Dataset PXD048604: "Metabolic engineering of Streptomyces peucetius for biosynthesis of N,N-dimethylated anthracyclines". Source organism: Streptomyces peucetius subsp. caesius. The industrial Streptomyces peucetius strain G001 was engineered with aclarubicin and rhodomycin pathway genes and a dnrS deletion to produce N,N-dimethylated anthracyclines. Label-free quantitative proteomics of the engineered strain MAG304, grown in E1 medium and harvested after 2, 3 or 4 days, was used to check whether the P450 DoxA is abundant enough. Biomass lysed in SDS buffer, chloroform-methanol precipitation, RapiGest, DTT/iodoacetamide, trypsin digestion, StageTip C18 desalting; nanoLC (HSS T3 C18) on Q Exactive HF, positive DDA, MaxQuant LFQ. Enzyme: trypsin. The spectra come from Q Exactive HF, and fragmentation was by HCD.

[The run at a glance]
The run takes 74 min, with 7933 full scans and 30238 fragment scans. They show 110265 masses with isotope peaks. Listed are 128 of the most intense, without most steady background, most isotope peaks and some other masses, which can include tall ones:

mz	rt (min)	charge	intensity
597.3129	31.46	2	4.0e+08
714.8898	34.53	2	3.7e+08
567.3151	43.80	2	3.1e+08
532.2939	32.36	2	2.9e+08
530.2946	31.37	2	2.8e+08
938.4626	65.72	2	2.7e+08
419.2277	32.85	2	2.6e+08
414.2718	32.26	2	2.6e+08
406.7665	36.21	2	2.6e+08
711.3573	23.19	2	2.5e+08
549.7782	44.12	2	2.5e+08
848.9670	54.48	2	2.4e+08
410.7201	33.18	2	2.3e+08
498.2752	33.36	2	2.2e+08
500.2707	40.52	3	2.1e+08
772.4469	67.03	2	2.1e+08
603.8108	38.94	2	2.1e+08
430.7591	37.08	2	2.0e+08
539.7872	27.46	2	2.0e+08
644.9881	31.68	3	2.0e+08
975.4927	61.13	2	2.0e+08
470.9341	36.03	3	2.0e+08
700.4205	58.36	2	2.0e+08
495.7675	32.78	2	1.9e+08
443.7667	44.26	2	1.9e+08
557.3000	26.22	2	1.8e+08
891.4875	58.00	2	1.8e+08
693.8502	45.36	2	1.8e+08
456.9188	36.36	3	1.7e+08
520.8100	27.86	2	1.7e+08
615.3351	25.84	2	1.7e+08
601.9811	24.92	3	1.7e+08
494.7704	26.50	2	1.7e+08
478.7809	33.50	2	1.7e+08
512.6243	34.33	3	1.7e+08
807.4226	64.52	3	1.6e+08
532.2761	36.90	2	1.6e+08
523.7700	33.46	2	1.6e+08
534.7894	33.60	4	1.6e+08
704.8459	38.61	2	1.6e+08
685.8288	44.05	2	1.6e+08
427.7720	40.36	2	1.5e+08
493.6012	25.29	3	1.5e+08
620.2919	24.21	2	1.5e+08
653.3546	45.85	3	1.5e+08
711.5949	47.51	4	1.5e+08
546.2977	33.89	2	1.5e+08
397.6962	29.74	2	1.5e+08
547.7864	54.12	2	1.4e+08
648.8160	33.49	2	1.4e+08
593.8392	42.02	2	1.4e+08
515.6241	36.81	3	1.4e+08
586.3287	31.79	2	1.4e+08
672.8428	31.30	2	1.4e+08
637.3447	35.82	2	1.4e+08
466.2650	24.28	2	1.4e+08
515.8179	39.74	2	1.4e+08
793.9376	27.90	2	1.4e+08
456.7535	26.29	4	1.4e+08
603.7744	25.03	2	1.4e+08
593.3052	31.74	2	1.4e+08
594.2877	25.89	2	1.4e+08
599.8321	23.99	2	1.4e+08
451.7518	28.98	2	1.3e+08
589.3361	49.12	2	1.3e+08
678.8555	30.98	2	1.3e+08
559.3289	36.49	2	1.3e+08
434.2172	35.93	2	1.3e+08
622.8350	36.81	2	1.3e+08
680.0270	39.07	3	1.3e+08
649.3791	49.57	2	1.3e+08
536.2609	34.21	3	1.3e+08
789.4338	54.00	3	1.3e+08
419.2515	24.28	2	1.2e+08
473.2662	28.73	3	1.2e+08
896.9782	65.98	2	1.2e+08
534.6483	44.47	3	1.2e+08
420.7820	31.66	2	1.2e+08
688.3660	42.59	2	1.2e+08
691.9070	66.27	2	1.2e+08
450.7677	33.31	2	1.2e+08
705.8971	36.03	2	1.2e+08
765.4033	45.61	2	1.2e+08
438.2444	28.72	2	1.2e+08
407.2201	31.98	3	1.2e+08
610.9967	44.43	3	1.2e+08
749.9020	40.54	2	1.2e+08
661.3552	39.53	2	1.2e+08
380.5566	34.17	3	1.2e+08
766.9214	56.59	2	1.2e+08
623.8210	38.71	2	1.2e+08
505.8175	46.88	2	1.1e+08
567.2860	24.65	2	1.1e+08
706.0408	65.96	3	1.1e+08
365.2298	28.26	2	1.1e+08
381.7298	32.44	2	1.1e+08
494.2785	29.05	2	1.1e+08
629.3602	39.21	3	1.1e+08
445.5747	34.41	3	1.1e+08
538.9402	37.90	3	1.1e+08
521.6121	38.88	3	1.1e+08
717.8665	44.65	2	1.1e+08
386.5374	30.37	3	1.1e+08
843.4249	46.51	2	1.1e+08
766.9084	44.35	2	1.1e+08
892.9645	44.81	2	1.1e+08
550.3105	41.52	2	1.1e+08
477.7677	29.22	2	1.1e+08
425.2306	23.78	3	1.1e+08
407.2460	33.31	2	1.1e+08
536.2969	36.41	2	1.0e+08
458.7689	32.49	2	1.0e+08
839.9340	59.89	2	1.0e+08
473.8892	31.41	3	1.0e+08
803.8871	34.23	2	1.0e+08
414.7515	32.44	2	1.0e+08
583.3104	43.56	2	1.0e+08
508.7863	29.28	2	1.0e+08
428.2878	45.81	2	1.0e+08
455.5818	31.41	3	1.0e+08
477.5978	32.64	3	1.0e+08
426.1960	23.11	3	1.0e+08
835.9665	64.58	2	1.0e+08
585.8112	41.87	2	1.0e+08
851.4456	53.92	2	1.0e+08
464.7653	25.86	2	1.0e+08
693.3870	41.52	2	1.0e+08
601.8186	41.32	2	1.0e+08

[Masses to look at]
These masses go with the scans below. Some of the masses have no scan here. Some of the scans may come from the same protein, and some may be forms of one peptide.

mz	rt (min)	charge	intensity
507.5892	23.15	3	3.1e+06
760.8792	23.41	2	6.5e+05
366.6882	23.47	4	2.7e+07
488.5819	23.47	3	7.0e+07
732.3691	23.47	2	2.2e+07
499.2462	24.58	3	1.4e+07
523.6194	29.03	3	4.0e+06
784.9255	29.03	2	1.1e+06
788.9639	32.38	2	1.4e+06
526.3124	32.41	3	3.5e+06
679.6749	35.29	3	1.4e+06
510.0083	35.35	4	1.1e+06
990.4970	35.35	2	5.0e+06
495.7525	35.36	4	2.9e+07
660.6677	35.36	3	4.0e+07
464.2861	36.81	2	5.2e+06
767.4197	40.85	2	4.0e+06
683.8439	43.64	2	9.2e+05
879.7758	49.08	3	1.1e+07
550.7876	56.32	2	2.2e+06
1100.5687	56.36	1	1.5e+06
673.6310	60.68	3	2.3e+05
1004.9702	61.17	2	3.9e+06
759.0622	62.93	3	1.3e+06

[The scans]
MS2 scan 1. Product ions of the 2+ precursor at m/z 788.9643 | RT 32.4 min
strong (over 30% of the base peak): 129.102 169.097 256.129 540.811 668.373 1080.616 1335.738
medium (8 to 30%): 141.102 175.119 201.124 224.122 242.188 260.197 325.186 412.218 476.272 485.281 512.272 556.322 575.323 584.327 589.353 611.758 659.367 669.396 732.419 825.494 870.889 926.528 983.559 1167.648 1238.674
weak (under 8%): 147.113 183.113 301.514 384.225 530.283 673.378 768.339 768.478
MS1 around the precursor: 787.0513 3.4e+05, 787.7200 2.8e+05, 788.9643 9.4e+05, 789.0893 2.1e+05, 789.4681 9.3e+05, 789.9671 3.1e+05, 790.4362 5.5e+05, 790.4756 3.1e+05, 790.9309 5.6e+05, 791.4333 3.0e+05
Fragment assignments: 175.119 [y1 +R], 485.281 [y5], 556.322 [y6 +A], 768.478 [y8 +VI], 825.494 [y9 +G], 983.559 [y11 +GT], 1080.616 [y12 +P], 540.811 [y12++], 1167.648 [y13 +S], 584.327 [y13++], 1238.674 [y14 +A], 1335.738 [y15 +P], 668.373 [y15++], 732.419 [y16++ +K], 242.188 [b2 +LK], 575.323 [y13-H2O++], 659.367 [y15-H2O++], 141.102 [internal PA-CO], 169.097 [internal PA], 256.129 [internal PAS], 384.225 [internal KPAS], 412.218 [internal PGTGV]
Sequence: LKPASPGTGVIAGGPVR (confidence 0.99)

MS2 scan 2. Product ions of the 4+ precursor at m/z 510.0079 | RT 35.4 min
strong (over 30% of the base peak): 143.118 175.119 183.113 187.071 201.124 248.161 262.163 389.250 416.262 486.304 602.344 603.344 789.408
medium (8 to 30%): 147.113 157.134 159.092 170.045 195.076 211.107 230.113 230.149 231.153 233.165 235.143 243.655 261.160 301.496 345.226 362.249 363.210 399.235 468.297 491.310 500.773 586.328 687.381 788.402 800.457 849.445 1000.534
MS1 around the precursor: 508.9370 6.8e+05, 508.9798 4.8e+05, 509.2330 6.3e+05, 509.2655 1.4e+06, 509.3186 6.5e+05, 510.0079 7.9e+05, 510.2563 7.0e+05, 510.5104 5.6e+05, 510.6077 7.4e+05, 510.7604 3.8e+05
Fragment assignments: 175.119 [y1 +R], 389.250 [y3 +TI], 486.304 [y4 +P], 243.655 [y4++], 468.297 [y4-H2O], 235.143 [y4-NH3++]
Sequence: (+57.02)-VYTHLHEEEGADLPTIR (confidence 0.30); alternatively none of these (confidence 0.70)

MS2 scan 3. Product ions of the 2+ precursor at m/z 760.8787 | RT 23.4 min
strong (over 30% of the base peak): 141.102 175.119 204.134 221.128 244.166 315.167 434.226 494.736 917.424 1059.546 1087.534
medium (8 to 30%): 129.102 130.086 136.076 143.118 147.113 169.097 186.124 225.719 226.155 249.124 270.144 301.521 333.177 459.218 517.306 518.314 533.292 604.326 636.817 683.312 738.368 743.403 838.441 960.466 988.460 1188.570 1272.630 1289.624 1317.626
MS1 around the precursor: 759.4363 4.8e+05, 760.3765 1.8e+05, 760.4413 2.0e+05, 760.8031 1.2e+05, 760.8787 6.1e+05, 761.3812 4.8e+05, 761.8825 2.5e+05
Fragment assignments: 204.134 [y1 +K(+57.02)], 333.177 [y2 +E], 434.226 [y3 +T], 533.292 [y4 +V], 604.326 [y5 +A], 838.441 [y7 +PH], 1272.630 [y10 +YDR], 636.817 [y10++], 249.124 [b2 +TF], 683.312 [b5 +YDR], 917.424 [b7 +PH], 459.218 [b7++], 988.460 [b8 +A], 494.736 [b8++], 1087.534 [b9 +V], 1188.570 [b10 +T], 1317.626 [b11 +E], 186.124 [y1-H2O], 315.167 [y2-H2O], 221.128 [a2], 960.466 [a8], 1289.624 [a11], 136.076 [Imm-Y]
Sequence: TFYDRPHAVTEK(+57.02) (confidence 0.40); alternatively TFYDRPHAVTE(+57.02)K (confidence 0.35); alternatively none of these (confidence 0.25)
The fragments leave the site open.

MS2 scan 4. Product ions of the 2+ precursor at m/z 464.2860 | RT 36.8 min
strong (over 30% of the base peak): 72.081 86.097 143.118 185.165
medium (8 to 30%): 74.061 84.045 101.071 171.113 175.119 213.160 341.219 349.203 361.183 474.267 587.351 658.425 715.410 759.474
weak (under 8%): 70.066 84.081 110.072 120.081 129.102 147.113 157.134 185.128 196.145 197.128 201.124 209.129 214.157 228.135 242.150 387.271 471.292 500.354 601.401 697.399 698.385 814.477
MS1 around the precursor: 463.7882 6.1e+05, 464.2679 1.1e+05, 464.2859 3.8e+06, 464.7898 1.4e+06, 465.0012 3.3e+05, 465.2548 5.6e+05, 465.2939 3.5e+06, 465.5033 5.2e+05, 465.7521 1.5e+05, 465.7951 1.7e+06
Fragment assignments: 175.119 [y1 +R], 361.183 [y3 +GE], 474.267 [y4 +I], 587.351 [y5 +L], 715.410 [y6 +Q], 814.477 [y7 +V], 213.160 [b2 +IV], 341.219 [b3 +Q], 697.399 [y6-H2O], 698.385 [y6-NH3], 349.203 [y6-H2O++], 185.165 [a2], 143.118 [internal IG-CO], 171.113 [internal IG], 214.157 [internal QL-CO], 228.135 [internal VQ], 242.150 [internal QL], 72.081 [Imm-V], 84.045 [Imm-E-H2O], 86.097 [Imm-L/I], 101.071 [Imm-Q]
Sequence: IVQLIGER (confidence 0.98)

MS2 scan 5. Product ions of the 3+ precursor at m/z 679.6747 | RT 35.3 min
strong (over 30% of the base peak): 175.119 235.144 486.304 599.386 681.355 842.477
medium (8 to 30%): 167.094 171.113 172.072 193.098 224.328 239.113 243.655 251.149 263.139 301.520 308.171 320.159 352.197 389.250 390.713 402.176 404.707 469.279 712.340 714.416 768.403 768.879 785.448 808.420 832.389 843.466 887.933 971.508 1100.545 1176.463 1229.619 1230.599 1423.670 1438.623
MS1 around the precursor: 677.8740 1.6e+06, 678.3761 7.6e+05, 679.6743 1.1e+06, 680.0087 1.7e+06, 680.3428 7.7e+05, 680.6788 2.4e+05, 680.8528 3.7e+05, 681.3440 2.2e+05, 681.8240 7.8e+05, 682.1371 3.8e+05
Fragment assignments: 175.119 [y1 +R], 389.250 [y3 +TI], 486.304 [y4 +P], 243.655 [y4++], 599.386 [y5 +L], 714.416 [y6 +D], 785.448 [y7 +A], 842.477 [y8 +G], 971.508 [y9 +E], 1100.545 [y10 +E], 1229.619 [y11 +E], 1423.670 [y12 +H(+57.02)], 712.340 [y12++], 768.879 [y13++ +L], 887.933 [y15++ +TH], 263.139 [b2 +VY], 808.420 [b6], 404.707 [b6++], 1438.623 [b12], 469.279 [y4-NH3], 235.144 [a2], 239.113 [internal TH], 251.149 [internal HL], 308.171 [internal LH(+57.02)], 352.197 [internal THL], 402.176 [internal YTH]
Sequence: VYTHLH(+57.02)EEEGADLPTIR (confidence 0.90)

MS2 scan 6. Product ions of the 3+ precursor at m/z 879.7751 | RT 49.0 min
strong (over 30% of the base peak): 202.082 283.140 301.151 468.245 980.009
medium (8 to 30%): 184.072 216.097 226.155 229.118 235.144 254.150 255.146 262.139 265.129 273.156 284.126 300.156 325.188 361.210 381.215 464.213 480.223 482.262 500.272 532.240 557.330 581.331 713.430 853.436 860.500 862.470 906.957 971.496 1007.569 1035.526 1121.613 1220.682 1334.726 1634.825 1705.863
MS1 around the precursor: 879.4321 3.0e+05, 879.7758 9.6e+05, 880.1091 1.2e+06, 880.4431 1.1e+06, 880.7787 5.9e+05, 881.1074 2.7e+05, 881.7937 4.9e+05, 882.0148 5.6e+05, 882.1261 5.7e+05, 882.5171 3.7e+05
Fragment assignments: 262.139 [y2 +DK], 361.210 [y3 +V], 557.330 [y5 +PV], 713.430 [y6 +R], 860.500 [y7 +F], 1007.569 [y8 +F], 1121.613 [y9 +N], 1220.682 [y10 +V], 1334.726 [y11 +N], 1634.825 [y14 +GNE], 1705.863 [y15 +A], 853.436 [y15++], 980.009 [y18++ +PGV], 202.082 [b2 +NS], 301.151 [b3 +V], 464.213 [b4 +Y], 971.496 [y18-NH3++], 1035.526 [y19-NH3++], 184.072 [b2-H2O], 283.140 [b3-H2O], 284.126 [b3-NH3], 273.156 [a3], 216.097 [internal SQ], 254.150 [internal PGV], 325.188 [internal PGVA]
Sequence: NSVYSQPGVAGNENVNFFRPVVDK (confidence 0.99)

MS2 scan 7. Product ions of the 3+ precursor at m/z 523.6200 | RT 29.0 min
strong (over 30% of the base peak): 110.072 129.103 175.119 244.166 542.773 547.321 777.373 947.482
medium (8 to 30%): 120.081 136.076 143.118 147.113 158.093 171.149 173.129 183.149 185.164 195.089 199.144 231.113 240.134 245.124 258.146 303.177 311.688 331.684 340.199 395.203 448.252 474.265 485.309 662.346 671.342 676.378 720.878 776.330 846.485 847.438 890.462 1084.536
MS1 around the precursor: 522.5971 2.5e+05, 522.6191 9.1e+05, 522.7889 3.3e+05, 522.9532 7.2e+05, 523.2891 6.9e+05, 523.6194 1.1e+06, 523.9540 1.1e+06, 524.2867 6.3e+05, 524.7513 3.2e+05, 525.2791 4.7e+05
Fragment assignments: 175.119 [y1 +R], 448.252 [y4 +SVS], 547.321 [y5 +V], 662.346 [y6 +D], 777.373 [y7 +D], 890.462 [y8 +L], 947.482 [y9 +G], 1084.536 [y10 +H], 542.773 [y10++], 671.342 [y13++ +SAV], 720.878 [y14++ +V], 485.309 [b5], 311.688 [b6++ +H], 340.199 [b7++ +G], 158.093 [y1-NH3], 245.124 [y2-NH3], 303.177 [b6-NH3++], 331.684 [b7-NH3++], 195.089 [internal HG], 240.134 [internal VSA-H2O], 258.146 [internal VSA], 395.203 [internal SAVH], 110.072 [Imm-H]
Sequence: KVSAVHGLDDVSVSR (confidence 0.99)

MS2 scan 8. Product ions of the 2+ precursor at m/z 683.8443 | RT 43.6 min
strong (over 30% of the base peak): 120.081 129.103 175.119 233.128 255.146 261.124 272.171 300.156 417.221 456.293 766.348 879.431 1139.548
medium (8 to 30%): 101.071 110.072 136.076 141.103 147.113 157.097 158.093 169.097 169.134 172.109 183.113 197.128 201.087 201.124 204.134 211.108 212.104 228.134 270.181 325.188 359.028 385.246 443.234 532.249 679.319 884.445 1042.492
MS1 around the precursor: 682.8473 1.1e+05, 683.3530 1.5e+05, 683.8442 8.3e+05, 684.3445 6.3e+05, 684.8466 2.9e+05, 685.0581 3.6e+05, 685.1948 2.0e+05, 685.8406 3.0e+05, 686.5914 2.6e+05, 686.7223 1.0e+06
Fragment assignments: 175.119 [y1 +R], 417.221 [y4 +GNA], 532.249 [y5 +D], 679.319 [y6 +F], 766.348 [y7 +S], 879.431 [y8 +I], 1042.492 [y9 +Y], 1139.548 [y10 +P], 228.134 [b2 +LN], 325.188 [b3 +P], 158.093 [y1-NH3], 211.108 [b2-NH3], 183.113 [internal IS-H2O], 201.124 [internal IS], 212.104 [internal NP], 233.128 [internal PY-CO], 261.124 [internal PY], 120.081 [Imm-F], 136.076 [Imm-Y]
Sequence: LNPYISFDGNAR (confidence 0.99)

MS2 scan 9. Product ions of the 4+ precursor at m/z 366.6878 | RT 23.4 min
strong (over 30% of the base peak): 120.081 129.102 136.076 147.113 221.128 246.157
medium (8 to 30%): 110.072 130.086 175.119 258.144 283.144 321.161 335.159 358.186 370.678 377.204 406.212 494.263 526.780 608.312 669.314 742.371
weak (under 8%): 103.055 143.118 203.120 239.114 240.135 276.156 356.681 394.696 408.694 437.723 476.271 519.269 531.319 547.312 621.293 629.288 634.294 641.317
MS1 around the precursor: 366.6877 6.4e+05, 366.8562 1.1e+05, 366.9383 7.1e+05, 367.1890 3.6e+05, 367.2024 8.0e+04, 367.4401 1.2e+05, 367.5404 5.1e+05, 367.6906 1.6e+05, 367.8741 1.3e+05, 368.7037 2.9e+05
Fragment assignments: 147.113 [y1 +K], 276.156 [y2 +E], 377.204 [y3 +T], 476.271 [y4 +V], 547.312 [y5 +A], 526.780 [y9++], 608.312 [y10++ +Y], 129.102 [y1-H2O], 130.086 [y1-NH3], 258.144 [y2-H2O], 221.128 [a2], 110.072 [Imm-H], 120.081 [Imm-F], 136.076 [Imm-Y]
Sequence: TFYDRPHAVTEK (confidence 0.99)

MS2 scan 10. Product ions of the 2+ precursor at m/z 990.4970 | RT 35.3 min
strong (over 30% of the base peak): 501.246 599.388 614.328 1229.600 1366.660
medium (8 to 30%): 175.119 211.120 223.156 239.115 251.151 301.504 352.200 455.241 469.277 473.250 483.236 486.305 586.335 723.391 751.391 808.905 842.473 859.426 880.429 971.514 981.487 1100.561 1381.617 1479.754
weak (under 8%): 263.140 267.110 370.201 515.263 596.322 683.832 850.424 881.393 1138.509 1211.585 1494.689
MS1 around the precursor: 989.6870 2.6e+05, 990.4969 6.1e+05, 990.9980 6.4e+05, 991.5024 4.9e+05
Relative to scan 5, the neutral mass is about 57.02 Da lighter. Recurring here: scan 5's b2, y1, y4, y5, y8, y9, y10 and y11. Moved by the same mass, divided by the ion's charge: scan 5's b6 to 751.391, b12 to 1381.617, y12 to 1366.660, y12++ to 683.832, y15++ to 859.426.
Fragment assignments: 175.119 [y1 +R], 486.305 [y4 +PTI], 599.388 [y5 +L], 842.473 [y8 +GAD], 971.514 [y9 +E], 1100.561 [y10 +E], 1229.600 [y11 +E], 1366.660 [y12 +H], 683.832 [y12++], 1479.754 [y13 +L], 808.905 [y14++ +H], 859.426 [y15++ +T], 263.140 [b2 +VY], 501.246 [b4 +TH], 614.328 [b5 +L], 751.391 [b6 +H], 880.429 [b7 +E], 1138.509 [b9 +EE], 1381.617 [b12 +GAD], 1494.689 [b13 +L], 469.277 [y4-NH3], 1211.585 [y11-H2O], 850.424 [y15-H2O++], 483.236 [b4-H2O], 596.322 [b5-H2O], 473.250 [a4], 586.335 [a5], 723.391 [a6], 981.487 [p-H2O++], 211.120 [internal TH-CO], 223.156 [internal HL-CO], 239.115 [internal TH], 251.151 [internal HL], 267.110 [internal HE], 352.200 [internal THL], 515.263 [internal YTHL]
Sequence: VYTHLHEEEGADLPTIR (confidence 0.99)

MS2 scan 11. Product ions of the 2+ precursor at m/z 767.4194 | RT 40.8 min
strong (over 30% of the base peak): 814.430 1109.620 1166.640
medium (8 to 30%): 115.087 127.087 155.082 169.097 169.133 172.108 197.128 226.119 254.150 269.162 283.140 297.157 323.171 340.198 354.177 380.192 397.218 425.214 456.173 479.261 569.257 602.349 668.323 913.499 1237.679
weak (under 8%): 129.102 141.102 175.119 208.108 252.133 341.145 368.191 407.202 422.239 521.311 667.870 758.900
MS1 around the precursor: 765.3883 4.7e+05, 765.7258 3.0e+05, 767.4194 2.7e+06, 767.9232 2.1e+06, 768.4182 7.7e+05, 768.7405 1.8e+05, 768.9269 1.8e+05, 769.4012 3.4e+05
Fragment assignments: 602.349 [y5], 814.430 [y7 +PD], 913.499 [y8 +V], 1109.620 [y10 +PV], 1166.640 [y11 +G], 1237.679 [y12 +A], 667.870 [y13++ +P], 297.157 [b4], 368.191 [b5 +A], 425.214 [b6 +G], 129.102 [y1-H2O], 407.202 [b6-H2O], 115.087 [a2], 172.108 [a3], 269.162 [a4], 340.198 [a5], 397.218 [a6], 758.900 [p-NH3++], 127.087 [internal GP-CO], 141.102 [internal PA-CO], 155.082 [internal GP], 169.097 [internal PA], 169.133 [internal PV-CO], 197.128 [internal PV], 226.119 [internal AGP], 254.150 [internal GPV], 283.140 [internal GPAG], 323.171 [internal PAGP], 341.145 [internal PDQ], 422.239 [internal PAGPV], 456.173 [internal PDQD], 521.311 [internal PAGPVV], 569.257 [internal PDQDL], 668.323 [internal PDQDLV]
Sequence: AAGPAGPVVPDQDLVK (confidence 0.90)

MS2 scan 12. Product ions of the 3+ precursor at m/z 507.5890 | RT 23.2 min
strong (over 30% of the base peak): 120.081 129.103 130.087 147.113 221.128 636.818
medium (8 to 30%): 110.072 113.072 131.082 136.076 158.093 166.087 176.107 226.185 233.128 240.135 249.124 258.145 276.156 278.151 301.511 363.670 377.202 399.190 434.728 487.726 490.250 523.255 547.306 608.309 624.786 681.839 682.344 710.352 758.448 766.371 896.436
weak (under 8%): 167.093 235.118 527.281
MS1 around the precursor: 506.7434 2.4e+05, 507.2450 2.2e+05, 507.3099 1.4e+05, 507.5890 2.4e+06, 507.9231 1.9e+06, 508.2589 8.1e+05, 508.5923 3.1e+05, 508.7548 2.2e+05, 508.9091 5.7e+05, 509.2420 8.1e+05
Fragment assignments: 147.113 [y1 +K], 276.156 [y2 +E], 377.202 [y3 +T], 547.306 [y5 +AV], 636.818 [y10++], 710.352 [y11++ +F], 249.124 [b2 +TF], 487.726 [b7++], 129.103 [y1-H2O], 130.087 [y1-NH3], 258.145 [y2-H2O], 221.128 [a2], 110.072 [Imm-H], 120.081 [Imm-F], 136.076 [Imm-Y]
Sequence: TFYDRPH(+57.02)AVTEK (confidence 0.50); alternatively TFYD(+57.02)RPHAVTEK (confidence 0.10); alternatively (+57.02)-TFYDRPHAVTEK (confidence 0.10); alternatively none of these (confidence 0.30)
The fragments leave the site open.

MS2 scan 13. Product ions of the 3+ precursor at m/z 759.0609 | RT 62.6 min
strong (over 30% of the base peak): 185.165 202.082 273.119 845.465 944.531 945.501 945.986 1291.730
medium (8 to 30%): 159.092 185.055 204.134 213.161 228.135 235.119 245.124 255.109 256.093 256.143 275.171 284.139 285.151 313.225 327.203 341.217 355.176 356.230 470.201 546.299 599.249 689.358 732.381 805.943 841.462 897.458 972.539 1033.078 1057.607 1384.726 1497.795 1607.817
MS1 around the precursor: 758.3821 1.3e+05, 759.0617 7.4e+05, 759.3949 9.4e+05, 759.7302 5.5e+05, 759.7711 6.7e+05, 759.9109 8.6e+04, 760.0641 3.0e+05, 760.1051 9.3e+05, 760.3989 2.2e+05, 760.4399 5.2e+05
Fragment assignments: 546.299 [y5], 732.381 [y6 +W], 845.465 [y7 +L], 944.531 [y8 +V], 1057.607 [y9 +L], 1291.730 [y11 +PH], 202.082 [b2 +NS], 273.119 [b3 +A], 185.055 [b2-NH3], 255.109 [b3-H2O], 256.093 [b3-NH3], 245.124 [a3], 185.165 [internal LV-CO], 213.161 [internal LV], 235.119 [internal PH], 256.143 [internal PW-CO], 284.139 [internal PW], 355.176 [internal PWA], 470.201 [internal PWAD], 599.249 [internal PWADE], 159.092 [Imm-W]
Sequence: NSALPWADEPHLVLWQAATR (confidence 0.90)

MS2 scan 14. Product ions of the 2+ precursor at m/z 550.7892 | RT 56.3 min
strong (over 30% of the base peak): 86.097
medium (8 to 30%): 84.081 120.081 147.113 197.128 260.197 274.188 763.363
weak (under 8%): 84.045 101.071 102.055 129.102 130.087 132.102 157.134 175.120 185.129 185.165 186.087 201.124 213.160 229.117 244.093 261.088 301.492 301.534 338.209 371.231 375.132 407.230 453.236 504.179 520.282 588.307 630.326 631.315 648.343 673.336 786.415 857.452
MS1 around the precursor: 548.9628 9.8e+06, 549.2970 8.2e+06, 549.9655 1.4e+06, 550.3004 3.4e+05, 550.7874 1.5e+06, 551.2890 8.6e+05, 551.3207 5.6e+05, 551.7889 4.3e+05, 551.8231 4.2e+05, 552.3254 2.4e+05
Fragment assignments: 147.113 [y1 +K], 260.197 [y2 +L], 520.282 [y4 +ME], 648.343 [y5 +Q], 763.363 [y6 +D], 338.209 [b3 +(-17.03)-QLL], 453.236 [b4 +D], 129.102 [y1-H2O], 130.087 [y1-NH3], 371.231 [y3-H2O], 630.326 [y5-H2O], 631.315 [y5-NH3], 84.045 [a1], 197.128 [a2], 201.124 [internal LD-CO], 229.117 [internal LD], 244.093 [internal DQ], 375.132 [internal DQM], 504.179 [internal DQME], 84.081 [Imm-K-NH3], 86.097 [Imm-L/I], 101.071 [Imm-Q], 102.055 [Imm-E]
Sequence: (-17.03)-QLLDQMELK (confidence 0.99)

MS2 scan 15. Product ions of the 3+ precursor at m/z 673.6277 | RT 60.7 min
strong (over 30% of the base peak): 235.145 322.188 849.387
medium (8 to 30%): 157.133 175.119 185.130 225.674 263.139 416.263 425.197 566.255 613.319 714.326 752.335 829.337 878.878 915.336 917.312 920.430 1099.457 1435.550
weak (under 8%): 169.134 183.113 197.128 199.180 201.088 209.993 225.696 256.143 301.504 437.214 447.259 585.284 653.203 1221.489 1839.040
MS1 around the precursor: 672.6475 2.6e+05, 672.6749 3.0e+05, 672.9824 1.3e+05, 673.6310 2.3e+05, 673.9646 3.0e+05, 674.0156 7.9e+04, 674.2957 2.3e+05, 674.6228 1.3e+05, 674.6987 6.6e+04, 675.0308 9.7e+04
Fragment assignments: 175.119 [y1 +R], 322.188 [y2 +F], 437.214 [y3 +D], 566.255 [y4 +E], 752.335 [y5 +W], 849.387 [y6 +P], 425.197 [y6++], 920.430 [y7 +A], 714.326 [y12++], 829.337 [y14++ +DD], 878.878 [y15++ +V], 263.139 [b2 +YV], 915.336 [b8], 1099.457 [b10 +LA], 235.145 [a2], 157.133 [internal LA-CO], 185.130 [internal LA]
Sequence: YVVDDEGDLAAPWEDFR plus a sodium ion in place of a proton (+21.982 Da), site not determined (confidence 0.90)

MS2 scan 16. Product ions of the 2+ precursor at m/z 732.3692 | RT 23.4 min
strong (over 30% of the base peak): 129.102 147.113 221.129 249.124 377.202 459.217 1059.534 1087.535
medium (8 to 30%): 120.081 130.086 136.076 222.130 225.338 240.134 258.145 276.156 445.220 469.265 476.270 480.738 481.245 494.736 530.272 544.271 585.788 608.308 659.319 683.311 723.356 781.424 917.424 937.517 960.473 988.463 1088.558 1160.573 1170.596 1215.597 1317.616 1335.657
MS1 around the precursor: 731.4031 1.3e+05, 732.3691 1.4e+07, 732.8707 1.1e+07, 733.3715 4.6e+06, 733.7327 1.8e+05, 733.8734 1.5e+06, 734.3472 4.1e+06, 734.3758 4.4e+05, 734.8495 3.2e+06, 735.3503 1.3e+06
The same neutral mass as scan 9, at another charge and at about the same time. Recurring here: that scan's y1, y2, y3, y4 and y10++.
Fragment assignments: 147.113 [y1 +K], 276.156 [y2 +E], 377.202 [y3 +T], 476.270 [y4 +V], 781.424 [y7 +PHA], 937.517 [y8 +R], 469.265 [y8++], 1215.597 [y10 +YD], 608.308 [y10++], 249.124 [b2 +TF], 683.311 [b5 +YDR], 917.424 [b7 +PH], 459.217 [b7++], 988.463 [b8 +A], 494.736 [b8++], 1087.535 [b9 +V], 544.271 [b9++], 1317.616 [b11 +TE], 659.319 [b11++], 129.102 [y1-H2O], 130.086 [y1-NH3], 258.145 [y2-H2O], 585.788 [b10-H2O++], 221.129 [a2], 960.473 [a8], 1059.534 [a9], 723.356 [p-H2O++], 120.081 [Imm-F], 136.076 [Imm-Y]
Sequence: TFYDRPHAVTEK (confidence 0.99)

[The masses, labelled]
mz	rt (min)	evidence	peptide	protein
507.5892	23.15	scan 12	TFYDRPH(+57.02)AVTEK (only a guess)	YbjN domain-containing protein (A0ABY6I9Q7), if the peptide is right
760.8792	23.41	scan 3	TFYDRPHAVTEK(+57.02) (only a guess)	YbjN domain-containing protein (A0ABY6I9Q7), if the peptide is right
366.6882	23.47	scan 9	TFYDRPHAVTEK	YbjN domain-containing protein (A0ABY6I9Q7)
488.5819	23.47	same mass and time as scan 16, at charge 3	TFYDRPHAVTEK	YbjN domain-containing protein (A0ABY6I9Q7)
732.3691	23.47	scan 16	TFYDRPHAVTEK	YbjN domain-containing protein (A0ABY6I9Q7)
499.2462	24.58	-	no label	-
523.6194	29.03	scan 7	KVSAVHGLDDVSVSR	-
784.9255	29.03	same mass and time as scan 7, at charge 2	KVSAVHGLDDVSVSR	-
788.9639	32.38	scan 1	LKPASPGTGVIAGGPVR	-
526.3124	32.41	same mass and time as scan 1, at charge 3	LKPASPGTGVIAGGPVR	-
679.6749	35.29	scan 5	VYTHLH(+57.02)EEEGADLPTIR	YbjN domain-containing protein (A0ABY6I9Q7)
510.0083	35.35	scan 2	(+57.02)-VYTHLHEEEGADLPTIR (only a guess)	YbjN domain-containing protein (A0ABY6I9Q7), if the peptide is right
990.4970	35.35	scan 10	VYTHLHEEEGADLPTIR	YbjN domain-containing protein (A0ABY6I9Q7)
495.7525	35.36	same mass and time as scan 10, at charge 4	VYTHLHEEEGADLPTIR	YbjN domain-containing protein (A0ABY6I9Q7)
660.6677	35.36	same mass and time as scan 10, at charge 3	VYTHLHEEEGADLPTIR	YbjN domain-containing protein (A0ABY6I9Q7)
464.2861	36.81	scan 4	IVQLIGER	-
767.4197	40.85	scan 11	AAGPAGPVVPDQDLVK	YbjN domain-containing protein (A0ABY6I9Q7)
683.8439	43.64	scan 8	LNPYISFDGNAR	-
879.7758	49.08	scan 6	NSVYSQPGVAGNENVNFFRPVVDK	-
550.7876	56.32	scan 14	(-17.03)-QLLDQMELK	YbjN domain-containing protein (A0ABY6I9Q7)
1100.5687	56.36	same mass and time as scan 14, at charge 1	(-17.03)-QLLDQMELK	YbjN domain-containing protein (A0ABY6I9Q7)
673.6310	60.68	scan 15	YVVDDEGDLAAPWEDFR and a sodium ion in place of a proton (+21.982 Da), position not fixed by the fragments	YbjN domain-containing protein (A0ABY6I9Q7)
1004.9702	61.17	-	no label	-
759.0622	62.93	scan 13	NSALPWADEPHLVLWQAATR	-

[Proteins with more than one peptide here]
- Scans 5, 9, 10, 11, 14, 15 and 16: 5 peptides of YbjN domain-containing protein (OGH68_19580, A0ABY6I9Q7). These scans cover residues 20-61, 79-90 and 109-125 of its 179 residues. Scans 2, 3 and 12 may belong here too.